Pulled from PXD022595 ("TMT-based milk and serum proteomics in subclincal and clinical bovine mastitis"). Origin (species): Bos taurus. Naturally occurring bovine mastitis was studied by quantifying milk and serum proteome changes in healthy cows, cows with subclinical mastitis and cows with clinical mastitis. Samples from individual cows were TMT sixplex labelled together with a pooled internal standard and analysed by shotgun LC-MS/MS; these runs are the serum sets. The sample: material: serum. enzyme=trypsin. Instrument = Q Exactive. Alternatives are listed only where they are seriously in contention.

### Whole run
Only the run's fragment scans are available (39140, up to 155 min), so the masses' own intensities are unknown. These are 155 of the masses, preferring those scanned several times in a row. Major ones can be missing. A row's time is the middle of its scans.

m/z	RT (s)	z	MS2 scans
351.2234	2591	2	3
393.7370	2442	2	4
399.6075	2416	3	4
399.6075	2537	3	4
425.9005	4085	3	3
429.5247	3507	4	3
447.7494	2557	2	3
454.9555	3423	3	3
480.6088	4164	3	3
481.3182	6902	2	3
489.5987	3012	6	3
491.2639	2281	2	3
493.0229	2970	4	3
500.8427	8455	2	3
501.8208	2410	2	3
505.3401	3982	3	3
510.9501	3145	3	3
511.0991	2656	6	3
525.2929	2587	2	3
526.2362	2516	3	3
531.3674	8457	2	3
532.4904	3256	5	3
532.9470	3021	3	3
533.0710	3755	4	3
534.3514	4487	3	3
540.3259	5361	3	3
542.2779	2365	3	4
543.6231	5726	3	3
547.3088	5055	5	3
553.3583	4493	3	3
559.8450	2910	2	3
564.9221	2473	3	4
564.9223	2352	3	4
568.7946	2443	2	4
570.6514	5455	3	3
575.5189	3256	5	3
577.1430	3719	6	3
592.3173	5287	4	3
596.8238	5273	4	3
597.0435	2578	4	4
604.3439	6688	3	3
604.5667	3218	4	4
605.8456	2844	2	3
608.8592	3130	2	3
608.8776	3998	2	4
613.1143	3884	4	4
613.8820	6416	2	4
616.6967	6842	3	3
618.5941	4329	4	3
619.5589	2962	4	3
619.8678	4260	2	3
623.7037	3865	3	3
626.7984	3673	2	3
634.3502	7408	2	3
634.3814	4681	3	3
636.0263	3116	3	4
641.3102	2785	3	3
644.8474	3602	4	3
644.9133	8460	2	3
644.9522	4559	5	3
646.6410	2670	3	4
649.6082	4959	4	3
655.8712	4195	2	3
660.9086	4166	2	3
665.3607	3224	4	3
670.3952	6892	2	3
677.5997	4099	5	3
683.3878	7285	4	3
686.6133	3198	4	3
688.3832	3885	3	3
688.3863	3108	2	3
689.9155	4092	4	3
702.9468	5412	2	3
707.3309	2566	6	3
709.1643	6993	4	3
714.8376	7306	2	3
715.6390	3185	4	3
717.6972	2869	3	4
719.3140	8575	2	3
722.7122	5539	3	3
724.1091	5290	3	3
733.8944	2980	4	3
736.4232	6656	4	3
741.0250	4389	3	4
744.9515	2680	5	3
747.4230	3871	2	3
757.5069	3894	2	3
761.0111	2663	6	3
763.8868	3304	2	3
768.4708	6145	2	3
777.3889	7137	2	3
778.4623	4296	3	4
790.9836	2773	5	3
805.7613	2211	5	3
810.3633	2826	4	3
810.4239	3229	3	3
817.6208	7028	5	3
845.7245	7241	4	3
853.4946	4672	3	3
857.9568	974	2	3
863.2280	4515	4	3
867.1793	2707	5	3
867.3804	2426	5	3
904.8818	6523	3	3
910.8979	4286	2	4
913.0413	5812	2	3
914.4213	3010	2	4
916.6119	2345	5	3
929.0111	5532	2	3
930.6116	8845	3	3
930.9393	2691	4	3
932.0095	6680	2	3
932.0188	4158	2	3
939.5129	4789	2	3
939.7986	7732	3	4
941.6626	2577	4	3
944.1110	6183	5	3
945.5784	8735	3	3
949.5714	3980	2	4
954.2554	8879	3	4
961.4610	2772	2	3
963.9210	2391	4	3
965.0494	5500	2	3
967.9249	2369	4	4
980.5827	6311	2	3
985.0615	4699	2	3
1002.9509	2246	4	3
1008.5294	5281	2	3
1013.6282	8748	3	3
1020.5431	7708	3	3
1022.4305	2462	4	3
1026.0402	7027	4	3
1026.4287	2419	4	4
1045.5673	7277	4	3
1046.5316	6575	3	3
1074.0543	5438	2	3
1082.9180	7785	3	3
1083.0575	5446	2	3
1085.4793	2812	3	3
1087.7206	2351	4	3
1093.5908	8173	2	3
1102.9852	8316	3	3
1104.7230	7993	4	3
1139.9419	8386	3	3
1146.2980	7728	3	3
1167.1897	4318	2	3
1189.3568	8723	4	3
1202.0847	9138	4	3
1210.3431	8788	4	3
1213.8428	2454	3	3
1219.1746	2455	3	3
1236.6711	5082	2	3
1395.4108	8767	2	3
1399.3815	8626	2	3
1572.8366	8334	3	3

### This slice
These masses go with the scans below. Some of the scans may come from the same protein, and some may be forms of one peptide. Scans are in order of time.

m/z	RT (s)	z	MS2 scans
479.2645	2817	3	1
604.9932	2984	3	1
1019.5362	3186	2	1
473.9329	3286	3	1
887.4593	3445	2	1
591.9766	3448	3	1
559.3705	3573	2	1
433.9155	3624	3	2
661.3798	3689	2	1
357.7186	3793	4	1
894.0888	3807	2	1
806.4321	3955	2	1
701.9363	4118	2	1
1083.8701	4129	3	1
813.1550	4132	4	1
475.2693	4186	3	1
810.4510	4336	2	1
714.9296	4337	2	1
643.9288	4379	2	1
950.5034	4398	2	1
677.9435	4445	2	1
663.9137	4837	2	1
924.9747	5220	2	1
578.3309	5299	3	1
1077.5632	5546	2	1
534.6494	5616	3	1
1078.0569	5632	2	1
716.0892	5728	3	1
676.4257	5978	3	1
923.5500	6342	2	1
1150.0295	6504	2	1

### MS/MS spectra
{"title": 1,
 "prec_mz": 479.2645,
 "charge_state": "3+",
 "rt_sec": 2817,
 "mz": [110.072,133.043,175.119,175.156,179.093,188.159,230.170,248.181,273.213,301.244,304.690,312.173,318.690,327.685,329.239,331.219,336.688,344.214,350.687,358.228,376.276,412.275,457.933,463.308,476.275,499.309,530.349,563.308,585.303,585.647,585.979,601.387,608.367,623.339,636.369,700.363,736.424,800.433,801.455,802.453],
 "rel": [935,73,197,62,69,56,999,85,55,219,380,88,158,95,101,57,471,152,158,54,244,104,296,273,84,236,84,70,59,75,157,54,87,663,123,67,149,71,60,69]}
Annotation: 110.07 is H immonium, 133.04 is C(cam) immonium, 230.17 is whole tag, 301.24 is a1, 312.17 is y3^2, 329.24 is b1, 350.69 is b4^2, 376.28 is y1, 412.28 is b2-64, 457.93 is prec-64^3, 463.31 is y2, 476.28 is b2, 499.31 is b3-64, 563.31 is b3, 623.34 is y3, 636.37 is b4-64, 700.36 is b4, 736.42 is y4
Likeliest peptide: (tmt)-VM(ox)SHIC(cam)SK(tmt)
Assignment confidence: 0.99
Source protein: Afamin (AFM, G3MYZ3)

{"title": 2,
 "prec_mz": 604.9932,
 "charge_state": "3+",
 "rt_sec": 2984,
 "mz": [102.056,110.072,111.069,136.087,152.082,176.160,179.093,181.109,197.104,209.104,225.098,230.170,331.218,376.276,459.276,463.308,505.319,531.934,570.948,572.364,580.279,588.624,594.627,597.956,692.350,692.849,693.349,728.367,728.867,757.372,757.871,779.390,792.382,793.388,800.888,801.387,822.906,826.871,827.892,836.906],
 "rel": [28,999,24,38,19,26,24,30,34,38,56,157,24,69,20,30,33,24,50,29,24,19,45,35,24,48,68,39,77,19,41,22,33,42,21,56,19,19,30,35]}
Annotation: 102.06 is E immonium, 110.07 is H immonium, 197.10 is HS-28 internal, 225.10 is HS internal, 230.17 is whole tag, 376.28 is y1, 459.28 is b2, 463.31 is y2, 572.36 is b3
Likeliest peptide: (tmt)-QTLPGTEPC(cam)HSK(tmt)
Assignment confidence: 0.90
Source protein: Plasma kallikrein (KLKB1, Q2KJ63)

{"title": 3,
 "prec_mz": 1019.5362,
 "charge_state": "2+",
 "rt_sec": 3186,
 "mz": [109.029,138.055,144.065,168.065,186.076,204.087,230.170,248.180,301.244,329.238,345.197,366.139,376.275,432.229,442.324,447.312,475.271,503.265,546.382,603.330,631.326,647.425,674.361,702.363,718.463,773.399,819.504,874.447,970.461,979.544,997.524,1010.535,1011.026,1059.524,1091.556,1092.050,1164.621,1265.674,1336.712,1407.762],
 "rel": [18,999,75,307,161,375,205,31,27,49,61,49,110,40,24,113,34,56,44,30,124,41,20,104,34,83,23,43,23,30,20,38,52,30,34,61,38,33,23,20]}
Annotation: 230.17 is whole tag, 345.20 is b1, 376.28 is y1, 432.23 is b2, 447.31 is y2, 475.27 is a3, 503.27 is b3, 546.38 is y3, 603.33 is a4, 631.33 is b4, 647.43 is y4, 702.36 is b5, 718.46 is y5, 773.40 is b6, 819.50 is y6, 874.45 is b7, 979.54 is y7, 1010.54 is prec-18^2, 1011.03 is prec-17^2, 1059.52 is b9, 1164.62 is y9, 1265.67 is y10, 1336.71 is y11, 1407.76 is y12
Likeliest peptide: (tmt)-DSAQAATGQC(cam)TATVAK(tmt)
Assignment confidence: 0.99
Source protein: Kininogen-2 (KNG2, P01045)

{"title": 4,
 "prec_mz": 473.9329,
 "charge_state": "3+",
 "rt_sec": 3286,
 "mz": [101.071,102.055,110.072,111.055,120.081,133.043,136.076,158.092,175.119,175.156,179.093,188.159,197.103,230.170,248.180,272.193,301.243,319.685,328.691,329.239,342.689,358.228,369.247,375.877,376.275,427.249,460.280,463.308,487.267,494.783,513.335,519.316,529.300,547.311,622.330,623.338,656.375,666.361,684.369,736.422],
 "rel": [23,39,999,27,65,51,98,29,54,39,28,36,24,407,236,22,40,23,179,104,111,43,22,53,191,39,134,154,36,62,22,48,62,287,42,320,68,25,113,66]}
Compared with scan 1, the neutral mass is about 15.99 Da lighter. Shared peaks include scan 1's b1, y1, y2, y3 and y4. Shifted by that mass, divided by the ion's charge: that scan's b2 to 460.28, b3 to 547.31, b4 to 684.37, b4^2 to 342.69.
Annotation: 110.07 is H immonium, 133.04 is C(cam) immonium, 230.17 is whole tag, 301.24 is a1, 329.24 is b1, 342.69 is b4^2, 376.28 is y1, 460.28 is b2, 463.31 is y2, 519.32 is a3, 529.30 is b3-18, 547.31 is b3, 623.34 is y3, 656.38 is a4, 666.36 is b4-18, 684.37 is b4, 736.42 is y4
Likeliest peptide: (tmt)-VMSHIC(cam)SK(tmt)
Assignment confidence: 0.99
Source protein: Afamin (AFM, G3MYZ3)

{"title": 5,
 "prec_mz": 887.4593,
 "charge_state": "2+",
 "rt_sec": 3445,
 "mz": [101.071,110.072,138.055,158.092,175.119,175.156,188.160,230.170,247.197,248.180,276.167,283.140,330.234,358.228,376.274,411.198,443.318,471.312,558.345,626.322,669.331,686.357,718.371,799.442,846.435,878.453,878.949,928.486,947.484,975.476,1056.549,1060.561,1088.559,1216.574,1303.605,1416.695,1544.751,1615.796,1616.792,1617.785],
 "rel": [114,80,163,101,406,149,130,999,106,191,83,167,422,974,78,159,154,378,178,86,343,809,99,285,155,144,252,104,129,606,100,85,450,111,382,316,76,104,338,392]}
Annotation: 101.07 is Q immonium, 158.09 is y1-17, 175.12 is y1, 230.17 is whole tag, 276.17 is y2, 283.14 is PGQ internal, 330.23 is a1, 358.23 is b1, 411.20 is PGQQ internal, 443.32 is a2, 471.31 is b2, 558.35 is b3, 669.33 is y6-17, 686.36 is y6, 718.37 is b4, 799.44 is y7, 846.44 is b5, 878.45 is prec-18^2, 878.95 is prec-17^2, 928.49 is y8, 947.48 is a6, 975.48 is b6, 1056.55 is y9, 1060.56 is a7, 1088.56 is b7, 1216.57 is y10, 1303.61 is y11, 1416.70 is y12
Likeliest peptide: (tmt)-QISC(cam)QEIPGQQTR
Assignment confidence: 0.99
Source protein: Complement factor properdin (CFP, Q17QC8)

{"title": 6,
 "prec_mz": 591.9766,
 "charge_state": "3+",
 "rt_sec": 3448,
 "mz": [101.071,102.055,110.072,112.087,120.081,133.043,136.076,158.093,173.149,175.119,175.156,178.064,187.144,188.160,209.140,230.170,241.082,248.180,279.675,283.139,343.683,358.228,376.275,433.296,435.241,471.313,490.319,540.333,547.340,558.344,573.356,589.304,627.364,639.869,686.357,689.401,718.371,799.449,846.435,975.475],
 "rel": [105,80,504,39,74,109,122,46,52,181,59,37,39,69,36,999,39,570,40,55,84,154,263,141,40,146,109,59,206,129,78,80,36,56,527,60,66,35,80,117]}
The same neutral mass as scan 5, at another charge and at about the same time. Recurring here: scan 5's b2, b3, b4, b5, b6, y1, y6 and y7.
Annotation: 101.07 is Q immonium, 102.06 is E immonium, 112.09 is R-17 immonium, 133.04 is C(cam) immonium, 158.09 is y1-17, 175.12 is y1, 230.17 is whole tag, 283.14 is PGQ internal, 343.68 is y6^2, 358.23 is b1, 471.31 is b2, 540.33 is b3-18, 558.34 is b3, 589.30 is y5, 686.36 is y6, 718.37 is b4, 799.45 is y7, 846.44 is b5, 975.48 is b6
Likeliest peptide: (tmt)-QISC(cam)QEIPGQQTR
Assignment confidence: 0.99
Source protein: Complement factor properdin (CFP, Q17QC8)

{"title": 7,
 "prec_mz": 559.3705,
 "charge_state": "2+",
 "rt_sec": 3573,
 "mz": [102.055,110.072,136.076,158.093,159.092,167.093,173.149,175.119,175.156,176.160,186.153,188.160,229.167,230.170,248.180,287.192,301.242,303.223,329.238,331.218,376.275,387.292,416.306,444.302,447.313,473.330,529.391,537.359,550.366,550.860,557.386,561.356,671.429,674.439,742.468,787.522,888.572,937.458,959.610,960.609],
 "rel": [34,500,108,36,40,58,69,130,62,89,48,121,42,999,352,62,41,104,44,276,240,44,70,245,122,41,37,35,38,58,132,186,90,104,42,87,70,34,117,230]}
Annotation: 230.17 is whole tag, 303.22 is a1, 331.22 is b1, 376.28 is y1, 416.31 is a2, 444.30 is b2, 447.31 is y2, 473.33 is a3, 550.37 is prec-18^2, 550.86 is prec-17^2, 671.43 is b5, 674.44 is y5, 742.47 is b6, 787.52 is y6
Likeliest peptide: (tmt)-TIGVAAK(tmt)
Assignment confidence: 0.25
Source protein: Heat shock protein 105 kDa (HSPH1, Q0IIM3), if the peptide is right

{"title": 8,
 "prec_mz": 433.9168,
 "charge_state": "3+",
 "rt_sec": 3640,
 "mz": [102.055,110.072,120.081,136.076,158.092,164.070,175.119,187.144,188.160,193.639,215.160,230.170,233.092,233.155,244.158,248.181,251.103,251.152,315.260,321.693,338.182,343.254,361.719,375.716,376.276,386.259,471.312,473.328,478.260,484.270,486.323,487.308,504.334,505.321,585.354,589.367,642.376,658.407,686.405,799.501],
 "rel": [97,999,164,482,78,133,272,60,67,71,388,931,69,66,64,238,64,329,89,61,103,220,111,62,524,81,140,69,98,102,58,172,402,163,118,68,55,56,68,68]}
Annotation: 102.06 is E immonium, 110.07 is H immonium, 230.17 is whole tag, 244.16 is y2-18^2, 315.26 is a1, 321.69 is y3^2, 343.25 is b1, 376.28 is y1, 471.31 is b2, 487.31 is y2-18, 505.32 is y2, 642.38 is y3
Likeliest peptide: (tmt)-LQDAHEK(tmt) picked at isotope +1
Assignment confidence: 0.85
Source protein: Myosin phosphatase Rho interacting protein (MPRIP, A0A3Q1NK54)

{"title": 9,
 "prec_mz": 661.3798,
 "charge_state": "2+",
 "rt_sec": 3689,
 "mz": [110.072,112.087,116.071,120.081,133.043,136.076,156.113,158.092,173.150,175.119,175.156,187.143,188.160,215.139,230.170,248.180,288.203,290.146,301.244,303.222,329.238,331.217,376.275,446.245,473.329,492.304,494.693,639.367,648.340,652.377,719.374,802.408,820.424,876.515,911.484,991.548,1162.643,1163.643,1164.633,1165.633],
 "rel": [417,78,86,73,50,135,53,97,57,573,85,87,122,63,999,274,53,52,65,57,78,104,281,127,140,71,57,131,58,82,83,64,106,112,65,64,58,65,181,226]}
Annotation: 110.07 is H immonium, 112.09 is R-17 immonium, 158.09 is y1-17, 175.12 is y1, 230.17 is whole tag, 303.22 is a1, 331.22 is b1, 446.25 is y3, 652.38 is prec-18^2, 876.52 is b6, 991.55 is b7
Likeliest peptide: (tmt)-TLPPHTDRR
Assignment confidence: 0.95
Source protein: Bile acid-sensitive ion channel (ASIC5, F1MGK7)

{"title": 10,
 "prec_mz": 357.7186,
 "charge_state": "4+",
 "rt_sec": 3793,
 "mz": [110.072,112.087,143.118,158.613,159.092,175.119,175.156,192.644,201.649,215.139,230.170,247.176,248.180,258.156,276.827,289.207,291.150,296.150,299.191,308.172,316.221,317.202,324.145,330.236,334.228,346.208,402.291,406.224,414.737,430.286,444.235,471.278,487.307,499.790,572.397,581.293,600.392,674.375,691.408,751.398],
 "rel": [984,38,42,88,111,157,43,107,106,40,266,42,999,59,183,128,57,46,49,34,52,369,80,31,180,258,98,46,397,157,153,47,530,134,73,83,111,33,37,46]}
Annotation: no assignments
Likeliest peptide: unknown

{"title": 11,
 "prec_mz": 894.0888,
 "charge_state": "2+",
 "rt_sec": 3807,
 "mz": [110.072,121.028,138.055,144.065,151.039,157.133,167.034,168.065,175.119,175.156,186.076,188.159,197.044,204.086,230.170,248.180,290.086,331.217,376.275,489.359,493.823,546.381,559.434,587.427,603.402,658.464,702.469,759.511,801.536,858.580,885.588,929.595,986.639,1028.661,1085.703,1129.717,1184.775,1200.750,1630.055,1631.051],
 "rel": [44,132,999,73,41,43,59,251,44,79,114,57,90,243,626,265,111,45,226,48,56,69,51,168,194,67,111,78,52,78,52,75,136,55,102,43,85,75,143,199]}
Annotation: 230.17 is whole tag, 376.28 is y1, 489.36 is y2, 493.82 is b5^2, 546.38 is y3, 559.43 is a1, 587.43 is b1, 603.40 is y4, 658.46 is b2, 702.47 is y5, 759.51 is b3, 801.54 is y6, 858.58 is b4, 929.60 is y7, 986.64 is b5, 1028.66 is y8, 1085.70 is b6, 1129.72 is y9, 1184.78 is b7, 1200.75 is y10
Likeliest peptide: (tmt)-K(tmt)ATVQVVGGLK(tmt)
Assignment confidence: 0.99
Source protein: Kininogen-2 (KNG2, P01045)

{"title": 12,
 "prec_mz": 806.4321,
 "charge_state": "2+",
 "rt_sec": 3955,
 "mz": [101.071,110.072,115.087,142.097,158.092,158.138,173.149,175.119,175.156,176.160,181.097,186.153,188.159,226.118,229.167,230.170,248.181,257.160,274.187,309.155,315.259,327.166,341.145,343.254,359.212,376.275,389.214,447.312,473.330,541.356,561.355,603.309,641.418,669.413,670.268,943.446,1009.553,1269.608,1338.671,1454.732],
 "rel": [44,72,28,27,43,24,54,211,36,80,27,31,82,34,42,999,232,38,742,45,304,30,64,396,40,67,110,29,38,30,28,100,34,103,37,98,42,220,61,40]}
Annotation: 101.07 is Q immonium, 158.09 is y1-17, 175.12 is y1, 226.12 is QP internal, 230.17 is whole tag, 257.16 is y2-17, 274.19 is y2, 309.16 is PTQ-18 internal, 315.26 is a1, 327.17 is PTQ internal, 341.15 is PQD internal, 343.25 is b1, 389.21 is y3, 541.36 is b3, 603.31 is y5, 641.42 is a4, 669.41 is b4, 670.27 is PQDVDD internal, 943.45 is y8, 1009.55 is b7, 1269.61 is y11, 1338.67 is b10
Likeliest peptide: (tmt)-LPTQPQDVDDVR
Assignment confidence: 0.99
Source protein: Afamin (AFM, G3MYZ3)

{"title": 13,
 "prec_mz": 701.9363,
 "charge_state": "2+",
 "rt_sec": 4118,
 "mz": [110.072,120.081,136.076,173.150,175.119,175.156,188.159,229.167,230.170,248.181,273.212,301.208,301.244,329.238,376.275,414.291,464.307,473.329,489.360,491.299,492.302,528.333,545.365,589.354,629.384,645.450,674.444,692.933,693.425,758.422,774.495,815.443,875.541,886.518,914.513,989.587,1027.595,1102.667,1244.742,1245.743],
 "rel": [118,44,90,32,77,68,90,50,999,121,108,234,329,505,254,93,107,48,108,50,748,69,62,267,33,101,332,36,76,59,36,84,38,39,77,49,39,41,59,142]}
Annotation: 230.17 is whole tag, 273.21 is a1, 301.21 is b1, 376.28 is y1, 414.29 is b2, 489.36 is y2, 528.33 is b3, 629.38 is b4, 645.45 is y4, 692.93 is prec-18^2, 693.43 is prec-17^2, 758.42 is b5, 774.50 is y5, 815.44 is b6, 875.54 is y6, 886.52 is a7, 914.51 is b7, 989.59 is y7, 1027.60 is b8, 1102.67 is y8
Likeliest peptide: (tmt)-ALNTEGVLK(tmt)
Assignment confidence: 0.99
Source protein: Coagulation factor XIII A chain (F13A1, F1MW44)

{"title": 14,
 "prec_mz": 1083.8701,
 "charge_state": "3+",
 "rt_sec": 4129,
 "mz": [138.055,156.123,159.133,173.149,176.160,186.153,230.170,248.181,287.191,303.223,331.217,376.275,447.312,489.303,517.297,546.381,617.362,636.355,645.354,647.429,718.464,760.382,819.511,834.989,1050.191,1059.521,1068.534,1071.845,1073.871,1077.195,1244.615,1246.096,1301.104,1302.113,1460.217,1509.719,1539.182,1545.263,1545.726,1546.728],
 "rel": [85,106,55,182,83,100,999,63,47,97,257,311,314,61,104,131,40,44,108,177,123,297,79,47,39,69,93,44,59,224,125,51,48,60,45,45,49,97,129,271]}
Compared with scan 3, the neutral mass is about 1211.53 Da heavier. Recurring here: scan 3's y1, y2, y3, y4, y5 and y6.
Annotation: 230.17 is whole tag, 303.22 is a1, 331.22 is b1, 376.28 is y1, 447.31 is y2, 489.30 is a2, 517.30 is b2, 546.38 is y3, 617.36 is a3, 636.36 is DYK(tmt) internal, 645.35 is b3, 647.43 is y4, 718.46 is y5, 760.38 is b4, 819.51 is y6
Likeliest peptide: (tmt)-TWQDCDYK(tmt)DSAQAATGQCTATVAK(tmt)
Assignment confidence: 0.90
Source protein: Kininogen-2 (KNG2, P01045)

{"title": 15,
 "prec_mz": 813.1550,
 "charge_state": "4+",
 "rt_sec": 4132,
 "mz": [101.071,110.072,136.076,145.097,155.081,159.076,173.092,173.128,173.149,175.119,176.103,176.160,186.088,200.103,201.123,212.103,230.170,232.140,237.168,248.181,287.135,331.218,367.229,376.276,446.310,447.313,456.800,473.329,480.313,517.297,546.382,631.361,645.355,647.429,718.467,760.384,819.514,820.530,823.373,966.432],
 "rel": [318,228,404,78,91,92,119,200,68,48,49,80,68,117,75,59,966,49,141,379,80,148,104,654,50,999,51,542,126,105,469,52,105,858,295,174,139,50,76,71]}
Same neutral mass as scan 14, at another charge and at about the same time. The peaks in common include that scan's b3, b4, y1, y2, y3, y4, y5 and y6.
Annotation: 101.07 is Q immonium, 136.08 is Y immonium, 145.10 is AT-28 internal, 155.08 is AT-18 internal, 159.08 is SA internal, 173.09 is AT internal, 173.13 is TV-28 internal, 186.09 is GQ internal, 200.10 is AQ internal, 201.12 is TV internal, 230.17 is whole tag, 287.14 is SAQ internal, 331.22 is b1, 376.28 is y1, 447.31 is y2, 517.30 is b2, 546.38 is y3, 631.36 is K(tmt)DSA internal, 645.36 is b3, 647.43 is y4, 718.47 is y5, 760.38 is b4, 819.51 is y6
Likeliest peptide: (tmt)-TWQDCDYK(tmt)DSAQAATGQCTATVAK(tmt)
Assignment confidence: 0.90
Source protein: Kininogen-2 (KNG2, P01045)

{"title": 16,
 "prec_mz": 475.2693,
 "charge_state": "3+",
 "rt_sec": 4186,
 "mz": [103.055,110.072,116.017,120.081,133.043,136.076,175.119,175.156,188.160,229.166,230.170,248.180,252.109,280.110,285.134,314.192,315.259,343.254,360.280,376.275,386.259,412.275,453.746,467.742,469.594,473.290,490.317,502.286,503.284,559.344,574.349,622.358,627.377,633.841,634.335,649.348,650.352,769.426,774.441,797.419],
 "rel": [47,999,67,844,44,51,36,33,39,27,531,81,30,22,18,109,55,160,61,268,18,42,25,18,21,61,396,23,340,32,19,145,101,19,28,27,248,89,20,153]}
Annotation: 110.07 is H immonium, 120.08 is F immonium, 133.04 is C(cam) immonium, 230.17 is whole tag, 252.11 is HN internal, 285.13 is FH internal, 314.19 is y3^2, 315.26 is a1, 343.25 is b1, 376.28 is y1, 467.74 is b5^2, 469.59 is prec-17^3, 473.29 is y2-17, 490.32 is y2, 503.28 is b2, 622.36 is a3, 627.38 is y3, 650.35 is b3, 769.43 is a4, 774.44 is y4, 797.42 is b4
Likeliest peptide: (tmt)-LC(cam)FFHNK(tmt)
Assignment confidence: 0.99
Source protein: Afamin (AFM, G3MYZ3)

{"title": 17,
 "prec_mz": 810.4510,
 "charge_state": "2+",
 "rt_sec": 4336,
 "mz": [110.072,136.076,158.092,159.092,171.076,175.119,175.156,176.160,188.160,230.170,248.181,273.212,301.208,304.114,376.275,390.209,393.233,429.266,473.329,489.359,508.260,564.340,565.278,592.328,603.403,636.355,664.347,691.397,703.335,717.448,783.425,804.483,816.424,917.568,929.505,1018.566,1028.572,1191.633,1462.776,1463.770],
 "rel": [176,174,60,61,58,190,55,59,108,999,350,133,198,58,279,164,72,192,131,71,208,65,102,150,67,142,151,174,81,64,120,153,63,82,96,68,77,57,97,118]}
Annotation: 136.08 is Y immonium, 158.09 is y1-17, 175.12 is y1, 230.17 is whole tag, 273.21 is a1, 301.21 is b1, 390.21 is y4, 429.27 is b2, 564.34 is a3, 592.33 is b3, 691.40 is b4, 703.34 is y7, 804.48 is b5, 816.42 is y8, 917.57 is b6, 929.51 is y9, 1028.57 is y10, 1191.63 is y11
Likeliest peptide: (tmt)-AQYVLISPEAGSR
Assignment confidence: 0.99
Source protein: Phosphatidylinositol-glycan-specific phospholipase D (GPLD1, P80109)

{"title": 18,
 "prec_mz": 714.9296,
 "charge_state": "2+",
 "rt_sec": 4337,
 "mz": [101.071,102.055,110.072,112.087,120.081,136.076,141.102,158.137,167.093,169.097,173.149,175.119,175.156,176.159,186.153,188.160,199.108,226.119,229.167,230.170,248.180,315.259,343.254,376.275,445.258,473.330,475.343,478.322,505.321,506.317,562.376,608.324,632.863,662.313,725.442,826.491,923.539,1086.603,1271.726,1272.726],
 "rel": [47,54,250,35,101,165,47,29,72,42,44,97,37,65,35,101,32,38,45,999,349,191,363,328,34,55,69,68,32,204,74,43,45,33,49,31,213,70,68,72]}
Annotation: 136.08 is Y immonium, 230.17 is whole tag, 315.26 is a1, 343.25 is b1, 376.28 is y1, 475.34 is y2, 478.32 is a2, 506.32 is b2, 562.38 is y3, 725.44 is y4, 826.49 is y5, 923.54 is y6, 1086.60 is y7
Likeliest peptide: (tmt)-LYPTYSVK(tmt)
Assignment confidence: 0.99
Source protein: Phosphatidylinositol-glycan-specific phospholipase D (GPLD1, P80109)

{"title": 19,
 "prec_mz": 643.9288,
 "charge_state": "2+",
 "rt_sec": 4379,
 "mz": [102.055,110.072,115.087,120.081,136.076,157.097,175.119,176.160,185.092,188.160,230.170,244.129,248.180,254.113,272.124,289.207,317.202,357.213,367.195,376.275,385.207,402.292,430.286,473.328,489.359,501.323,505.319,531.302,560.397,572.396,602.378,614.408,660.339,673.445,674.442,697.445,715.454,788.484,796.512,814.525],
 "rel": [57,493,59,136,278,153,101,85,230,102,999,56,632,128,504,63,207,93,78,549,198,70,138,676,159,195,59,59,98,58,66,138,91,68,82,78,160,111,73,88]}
Annotation: 230.17 is whole tag, 289.21 is a1, 317.20 is b1, 376.28 is y1, 402.29 is a2, 430.29 is b2, 473.33 is y2, 501.32 is b3, 572.40 is y3, 614.41 is b4, 673.45 is y4, 697.45 is b5-18, 715.45 is b5, 796.51 is b6-18, 814.53 is b6
Likeliest peptide: (tmt)-SIALTVPK(tmt)
Assignment confidence: 0.99
Source protein: Coagulation factor XIII A chain (F13A1, F1MW44)

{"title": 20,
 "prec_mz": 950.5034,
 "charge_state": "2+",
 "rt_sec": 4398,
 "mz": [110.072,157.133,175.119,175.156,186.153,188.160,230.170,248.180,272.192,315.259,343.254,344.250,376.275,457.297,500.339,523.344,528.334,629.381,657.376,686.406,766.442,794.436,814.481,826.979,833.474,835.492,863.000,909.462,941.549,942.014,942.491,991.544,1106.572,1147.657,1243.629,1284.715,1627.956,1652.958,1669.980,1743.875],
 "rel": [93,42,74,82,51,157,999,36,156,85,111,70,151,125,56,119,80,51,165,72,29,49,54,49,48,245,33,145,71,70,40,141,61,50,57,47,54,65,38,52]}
Annotation: 110.07 is H immonium, 230.17 is whole tag, 315.26 is a1, 343.25 is b1, 376.28 is y1, 457.30 is b2, 500.34 is a3, 523.34 is y2, 528.33 is b3, 629.38 is a4, 657.38 is b4, 686.41 is y3, 766.44 is a5, 794.44 is b5, 833.47 is y4, 909.46 is b6, 991.54 is y6, 1106.57 is y7, 1243.63 is y8
Likeliest peptide: (tmt)-LNAEHDGTFYFK(tmt)
Assignment confidence: 0.99
Source protein: Kininogen-2 (KNG2, P01045)

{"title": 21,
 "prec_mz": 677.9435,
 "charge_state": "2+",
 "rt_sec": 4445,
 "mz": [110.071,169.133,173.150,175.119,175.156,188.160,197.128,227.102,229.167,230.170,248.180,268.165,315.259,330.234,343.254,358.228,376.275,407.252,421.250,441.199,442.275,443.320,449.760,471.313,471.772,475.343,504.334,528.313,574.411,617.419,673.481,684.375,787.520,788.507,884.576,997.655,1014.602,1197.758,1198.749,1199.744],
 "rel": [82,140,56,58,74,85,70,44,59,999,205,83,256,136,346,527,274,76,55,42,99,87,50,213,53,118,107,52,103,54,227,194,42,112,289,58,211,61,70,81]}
Annotation: 230.17 is whole tag, 268.17 is IPG internal, 330.23 is a1, 358.23 is b1, 376.28 is y1, 443.32 is a2, 471.31 is b2, 504.33 is y2, 617.42 is y3, 787.52 is y5, 884.58 is y6, 997.66 is y7
Likeliest peptide: (tmt)-QIPGLIQK(tmt)
Assignment confidence: 0.99
Source protein: Extracellular matrix protein 1 (ECM1, A0ABI0P3X9)

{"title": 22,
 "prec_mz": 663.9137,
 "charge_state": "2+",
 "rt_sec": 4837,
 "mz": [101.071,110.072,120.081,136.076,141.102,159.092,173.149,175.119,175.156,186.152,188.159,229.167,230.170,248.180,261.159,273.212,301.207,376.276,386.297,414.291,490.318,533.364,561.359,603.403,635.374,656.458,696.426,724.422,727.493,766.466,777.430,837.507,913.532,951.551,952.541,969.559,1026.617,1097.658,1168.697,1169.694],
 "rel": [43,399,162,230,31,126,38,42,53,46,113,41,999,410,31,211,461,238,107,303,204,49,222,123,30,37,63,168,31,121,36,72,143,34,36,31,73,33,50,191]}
Annotation: 120.08 is F immonium, 136.08 is Y immonium, 230.17 is whole tag, 261.16 is IF internal, 273.21 is a1, 301.21 is b1, 376.28 is y1, 386.30 is a2, 414.29 is b2, 490.32 is y2, 533.36 is a3, 561.36 is b3, 603.40 is y3, 696.43 is a4, 724.42 is b4, 766.47 is y4, 837.51 is b5, 913.53 is y5, 951.55 is b6, 1026.62 is y6
Likeliest peptide: (tmt)-AIFYINK(tmt)
Assignment confidence: 0.99
Source protein: Fetuin-B (FETUB, Q58D62)

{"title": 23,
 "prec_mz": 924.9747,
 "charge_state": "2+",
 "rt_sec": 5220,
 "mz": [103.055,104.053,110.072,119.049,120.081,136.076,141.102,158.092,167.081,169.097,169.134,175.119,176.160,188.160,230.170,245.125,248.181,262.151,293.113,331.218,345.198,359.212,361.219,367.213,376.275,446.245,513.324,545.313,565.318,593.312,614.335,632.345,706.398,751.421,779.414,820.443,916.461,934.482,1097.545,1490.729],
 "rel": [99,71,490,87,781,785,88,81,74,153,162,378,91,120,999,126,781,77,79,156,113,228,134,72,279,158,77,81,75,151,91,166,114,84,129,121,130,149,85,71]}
Annotation: 120.08 is F immonium, 136.08 is Y immonium, 158.09 is y1-17, 175.12 is y1, 230.17 is whole tag, 245.13 is y2-17, 262.15 is y2, 293.11 is YE internal, 331.22 is a1, 359.21 is b1, 361.22 is y3, 446.25 is b2, 565.32 is a3, 593.31 is b3, 706.40 is b4, 820.44 is b5, 916.46 is prec-17^2, 934.48 is b6, 1097.55 is b7, 1490.73 is y12
Likeliest peptide: (tmt)-ESFLNNYVYEVSR
Assignment confidence: 0.90
Source protein: Afamin (AFM, G3MYZ3)

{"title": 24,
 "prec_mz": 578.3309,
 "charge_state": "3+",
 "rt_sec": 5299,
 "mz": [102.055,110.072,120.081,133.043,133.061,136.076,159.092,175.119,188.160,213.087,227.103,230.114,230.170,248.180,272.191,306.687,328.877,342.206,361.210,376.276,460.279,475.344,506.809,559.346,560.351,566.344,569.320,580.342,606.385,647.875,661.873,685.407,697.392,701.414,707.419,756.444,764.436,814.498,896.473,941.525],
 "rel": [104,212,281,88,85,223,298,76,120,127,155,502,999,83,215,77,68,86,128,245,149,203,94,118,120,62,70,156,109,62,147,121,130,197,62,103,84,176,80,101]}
Annotation: 102.06 is E immonium, 159.09 is W immonium, 230.17 is whole tag, 376.28 is y1, 475.34 is y2, 606.39 is y3, 685.41 is b4, 756.44 is b5, 941.53 is b7
Likeliest peptide: (tmt)-LNVEAANWMVK(tmt)
Assignment confidence: 0.99
Source protein: Phosphatidylinositol-glycan-specific phospholipase D (GPLD1, P80109)

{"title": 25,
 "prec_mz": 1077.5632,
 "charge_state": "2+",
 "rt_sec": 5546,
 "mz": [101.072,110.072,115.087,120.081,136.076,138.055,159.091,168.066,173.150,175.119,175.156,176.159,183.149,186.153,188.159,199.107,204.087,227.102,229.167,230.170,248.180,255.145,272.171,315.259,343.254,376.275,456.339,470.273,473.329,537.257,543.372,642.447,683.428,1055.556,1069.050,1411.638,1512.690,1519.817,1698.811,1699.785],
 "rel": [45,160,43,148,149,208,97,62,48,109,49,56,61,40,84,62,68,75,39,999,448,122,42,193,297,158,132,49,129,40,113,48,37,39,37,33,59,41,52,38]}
Annotation: 101.07 is Q immonium, 120.08 is F immonium, 175.12 is y1, 230.17 is whole tag, 255.15 is y2-17, 272.17 is y2, 315.26 is a1, 343.25 is b1, 456.34 is b2, 470.27 is y4, 543.37 is b3, 642.45 is b4, 1069.05 is prec-17^2, 1411.64 is y12, 1512.69 is y13, 1698.81 is y15
Likeliest peptide: (tmt)-IISVTC(cam)SFFNSQAPTPR
Assignment confidence: 0.99
Source protein: Fetuin-B (FETUB, Q58D62)

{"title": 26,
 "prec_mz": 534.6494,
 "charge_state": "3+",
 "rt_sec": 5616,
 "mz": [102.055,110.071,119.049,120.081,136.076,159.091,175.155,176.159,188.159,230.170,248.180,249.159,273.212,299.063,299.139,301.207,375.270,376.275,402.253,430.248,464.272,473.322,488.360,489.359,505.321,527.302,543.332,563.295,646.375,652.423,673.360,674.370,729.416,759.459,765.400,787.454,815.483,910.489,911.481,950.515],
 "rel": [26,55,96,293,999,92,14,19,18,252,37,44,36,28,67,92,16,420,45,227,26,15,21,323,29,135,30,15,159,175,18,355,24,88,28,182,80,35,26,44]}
Annotation: 102.06 is E immonium, 120.08 is F immonium, 136.08 is Y immonium, 230.17 is whole tag, 273.21 is a1, 301.21 is b1, 376.28 is y1, 402.25 is a2, 430.25 is b2, 489.36 is y2, 527.30 is b3, 646.38 is a4, 652.42 is y3, 674.37 is b4, 759.46 is a5, 787.45 is b5, 815.48 is y4, 950.52 is b6
Likeliest peptide: (tmt)-AEPFIYYLK(tmt)
Assignment confidence: 0.99
Source protein: Afamin (AFM, G3MYZ3)

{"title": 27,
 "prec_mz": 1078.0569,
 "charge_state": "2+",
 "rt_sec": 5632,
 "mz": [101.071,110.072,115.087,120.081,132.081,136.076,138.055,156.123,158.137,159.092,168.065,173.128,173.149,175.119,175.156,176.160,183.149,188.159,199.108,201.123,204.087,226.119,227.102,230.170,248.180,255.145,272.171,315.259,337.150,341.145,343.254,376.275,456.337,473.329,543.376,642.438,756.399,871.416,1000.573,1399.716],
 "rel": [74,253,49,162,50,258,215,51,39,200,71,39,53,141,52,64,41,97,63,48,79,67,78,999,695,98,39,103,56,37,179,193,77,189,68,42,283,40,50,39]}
Against scan 25, this peptide measures about 0.99 Da heavier. Recurring here: scan 25's b1, b2, b3, b4, y1 and y2.
Annotation: 101.07 is Q immonium, 120.08 is F immonium, 175.12 is y1, 230.17 is whole tag, 255.15 is y2-17, 272.17 is y2, 315.26 is a1, 343.25 is b1, 456.34 is b2, 543.38 is b3, 642.44 is b4, 756.40 is y7, 871.42 is y8, 1399.72 is b10
Likeliest peptide: (tmt)-IISVTC(cam)SFFN(deam)SQAPTPR
Assignment confidence: 0.99
Source protein: Fetuin-B (FETUB, Q58D62)

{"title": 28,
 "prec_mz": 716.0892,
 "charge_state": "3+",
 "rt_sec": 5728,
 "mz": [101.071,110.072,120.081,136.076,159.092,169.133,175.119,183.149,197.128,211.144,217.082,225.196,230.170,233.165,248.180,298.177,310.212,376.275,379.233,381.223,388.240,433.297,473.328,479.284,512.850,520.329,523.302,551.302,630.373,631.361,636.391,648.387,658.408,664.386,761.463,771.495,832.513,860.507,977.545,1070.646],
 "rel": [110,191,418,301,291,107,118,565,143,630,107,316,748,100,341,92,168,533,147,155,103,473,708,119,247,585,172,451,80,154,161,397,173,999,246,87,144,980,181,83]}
Annotation: 101.07 is Q immonium, 136.08 is Y immonium, 169.13 is PV-28 internal, 183.15 is IP-28 internal, 197.13 is PV internal, 211.14 is IP internal, 217.08 is SE internal, 230.17 is whole tag, 310.21 is IPV internal, 376.28 is y1, 388.24 is b2, 433.30 is y2, 520.33 is y3, 523.30 is a3, 551.30 is b3, 630.37 is y4-18, 631.36 is y4-17, 636.39 is a4, 648.39 is y4, 664.39 is b4, 832.51 is a6, 860.51 is b6, 977.55 is y7, 1070.65 is b8
Likeliest peptide: (tmt)-GTYIPVPLVSELQSGK(tmt)
Assignment confidence: 0.99
Source protein: Coagulation factor XIII A chain (F13A1, F1MW44)

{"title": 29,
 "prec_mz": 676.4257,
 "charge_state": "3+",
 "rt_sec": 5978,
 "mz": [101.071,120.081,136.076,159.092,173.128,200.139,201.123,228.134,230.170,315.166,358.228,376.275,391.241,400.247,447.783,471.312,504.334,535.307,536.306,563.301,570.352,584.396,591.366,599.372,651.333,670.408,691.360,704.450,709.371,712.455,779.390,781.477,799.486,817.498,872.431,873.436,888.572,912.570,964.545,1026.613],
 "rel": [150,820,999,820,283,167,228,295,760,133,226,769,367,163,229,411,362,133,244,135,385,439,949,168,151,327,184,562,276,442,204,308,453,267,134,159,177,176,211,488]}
Annotation: 101.07 is Q immonium, 173.13 is SI-28 internal, 200.14 is IN-28 internal, 201.12 is SI internal, 228.13 is IN internal, 230.17 is whole tag, 315.17 is SIN internal, 358.23 is b1, 376.28 is y1, 471.31 is b2, 504.33 is y2, 584.40 is b3, 591.37 is y3, 704.45 is y4, 712.46 is b4, 781.48 is b5-18, 799.49 is b5, 888.57 is y6, 912.57 is b6, 1026.61 is b7
Likeliest peptide: (tmt)-QILQSINIAILSQK(tmt)
Assignment confidence: 0.99
Source protein: Afamin (AFM, G3MYZ3)
Looks chimeric with: (tmt)-AGLQAFFWVQDC(cam)K(tmt) (3+), giving 536.31 is y2, 599.37 is b4, 651.33 is y3, 670.41 is b5, 779.39 is y4, 964.55 is b7

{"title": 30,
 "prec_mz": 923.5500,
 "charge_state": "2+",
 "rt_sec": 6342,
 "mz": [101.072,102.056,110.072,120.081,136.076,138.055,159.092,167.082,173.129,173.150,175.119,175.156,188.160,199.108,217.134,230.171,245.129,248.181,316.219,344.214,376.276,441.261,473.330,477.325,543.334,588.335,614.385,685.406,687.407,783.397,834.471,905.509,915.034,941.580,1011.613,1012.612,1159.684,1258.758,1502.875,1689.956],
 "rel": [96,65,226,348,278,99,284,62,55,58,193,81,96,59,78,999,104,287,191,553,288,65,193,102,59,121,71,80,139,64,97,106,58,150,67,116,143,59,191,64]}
Annotation: 120.08 is F immonium, 175.12 is y1, 230.17 is whole tag, 316.22 is a1, 344.21 is b1, 588.34 is b3, 687.41 is b4, 834.47 is b5, 905.51 is b6, 915.03 is prec-17^2, 941.58 is y9, 1012.61 is y10, 1159.68 is y11, 1258.76 is y12, 1502.88 is y14
Likeliest peptide: (tmt)-NPFVFAPTLLTVAAR
Assignment confidence: 0.90
Source protein: Afamin (AFM, G3MYZ3)

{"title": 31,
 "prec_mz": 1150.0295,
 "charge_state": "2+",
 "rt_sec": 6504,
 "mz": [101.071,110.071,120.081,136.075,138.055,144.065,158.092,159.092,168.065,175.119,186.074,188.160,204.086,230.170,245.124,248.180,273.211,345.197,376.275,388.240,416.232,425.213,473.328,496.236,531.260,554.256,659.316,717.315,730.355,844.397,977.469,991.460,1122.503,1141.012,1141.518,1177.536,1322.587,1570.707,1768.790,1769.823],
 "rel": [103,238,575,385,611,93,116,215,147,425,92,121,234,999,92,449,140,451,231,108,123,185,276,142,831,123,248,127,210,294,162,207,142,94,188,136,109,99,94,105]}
Annotation: 101.07 is Q immonium, 120.08 is F immonium, 136.08 is Y immonium, 158.09 is y1-17, 175.12 is y1, 230.17 is whole tag, 245.12 is y2-17, 345.20 is b1, 388.24 is a2, 416.23 is b2, 425.21 is y3, 531.26 is b3, 554.26 is y4, 659.32 is b4, 717.32 is y5, 730.36 is b5, 844.40 is b6, 977.47 is y7, 991.46 is b7, 1122.50 is b8, 1141.01 is prec-18^2, 1141.52 is prec-17^2, 1177.54 is y9, 1322.59 is b10, 1768.79 is y14
Likeliest peptide: (tmt)-DADQANFMAEFLYEYSR
Assignment confidence: 0.99
Source protein: Afamin (AFM, G3MYZ3)

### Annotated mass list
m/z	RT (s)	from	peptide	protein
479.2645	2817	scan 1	(tmt)-VM(ox)SHIC(cam)SK(tmt)	AFM
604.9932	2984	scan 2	(tmt)-QTLPGTEPC(cam)HSK(tmt)	KLKB1
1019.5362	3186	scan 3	(tmt)-DSAQAATGQC(cam)TATVAK(tmt)	KNG2
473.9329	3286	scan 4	(tmt)-VMSHIC(cam)SK(tmt)	AFM
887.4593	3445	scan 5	(tmt)-QISC(cam)QEIPGQQTR	CFP
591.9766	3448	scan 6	(tmt)-QISC(cam)QEIPGQQTR	CFP
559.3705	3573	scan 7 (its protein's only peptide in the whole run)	(tmt)-TIGVAAK(tmt) (only a guess)	HSPH1, if the peptide is right (rests on one peptide)
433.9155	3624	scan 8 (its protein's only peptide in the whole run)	(tmt)-LQDAHEK(tmt) picked at isotope +1	MPRIP (rests on one peptide)
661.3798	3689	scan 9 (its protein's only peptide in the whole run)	(tmt)-TLPPHTDRR	ASIC5 (rests on one peptide)
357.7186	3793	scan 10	unlabelled	-
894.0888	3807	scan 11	(tmt)-K(tmt)ATVQVVGGLK(tmt)	KNG2
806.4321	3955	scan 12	(tmt)-LPTQPQDVDDVR	AFM
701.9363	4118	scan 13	(tmt)-ALNTEGVLK(tmt)	F13A1
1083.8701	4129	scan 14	(tmt)-TWQDCDYK(tmt)DSAQAATGQCTATVAK(tmt)	KNG2
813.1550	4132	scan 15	(tmt)-TWQDCDYK(tmt)DSAQAATGQCTATVAK(tmt)	KNG2
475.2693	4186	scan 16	(tmt)-LC(cam)FFHNK(tmt)	AFM
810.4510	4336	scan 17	(tmt)-AQYVLISPEAGSR	GPLD1
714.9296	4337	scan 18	(tmt)-LYPTYSVK(tmt)	GPLD1
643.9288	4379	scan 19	(tmt)-SIALTVPK(tmt)	F13A1
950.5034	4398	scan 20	(tmt)-LNAEHDGTFYFK(tmt)	KNG2
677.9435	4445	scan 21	(tmt)-QIPGLIQK(tmt)	ECM1
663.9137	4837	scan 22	(tmt)-AIFYINK(tmt)	FETUB
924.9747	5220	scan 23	(tmt)-ESFLNNYVYEVSR	AFM
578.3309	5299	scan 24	(tmt)-LNVEAANWMVK(tmt)	GPLD1
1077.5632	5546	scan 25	(tmt)-IISVTC(cam)SFFNSQAPTPR	FETUB
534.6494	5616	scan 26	(tmt)-AEPFIYYLK(tmt)	AFM
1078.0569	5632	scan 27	(tmt)-IISVTC(cam)SFFN(deam)SQAPTPR	FETUB
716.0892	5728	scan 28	(tmt)-GTYIPVPLVSELQSGK(tmt)	F13A1
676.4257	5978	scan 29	(tmt)-QILQSINIAILSQK(tmt)	AFM
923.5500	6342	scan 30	(tmt)-NPFVFAPTLLTVAAR	AFM
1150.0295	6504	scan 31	(tmt)-DADQANFMAEFLYEYSR	AFM

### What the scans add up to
- Scans 1, 4, 12, 16, 23, 26, 29, 30 and 31: 8 peptides of Afamin (AFM, G3MYZ3). These scans cover residues 22-33, 123-129, 156-168, 170-184, 206-214, 233-246, 284-291 and 344-360 of its 604 residues.
- Scans 3, 11, 14, 15 and 20: 4 peptides of Kininogen-2 (KNG2, P01045). These scans cover residues 89-112, 286-297 and 303-313 of its 619 residues.
- Scans 13, 19 and 28: 3 peptides of Coagulation factor XIII A chain (F13A1, F1MW44). These scans cover residues 115-130, 506-514 and 625-632 of its 732 residues.
- Scans 17, 18 and 24: 3 peptides of Phosphatidylinositol-glycan-specific phospholipase D (GPLD1, P80109). These scans cover residues 228-235, 561-571 and 786-798 of its 839 residues.
- Scans 22, 25 and 27: 2 peptides of Fetuin-B (FETUB, Q58D62). These scans cover residues 120-126 and 252-268 of its 387 residues.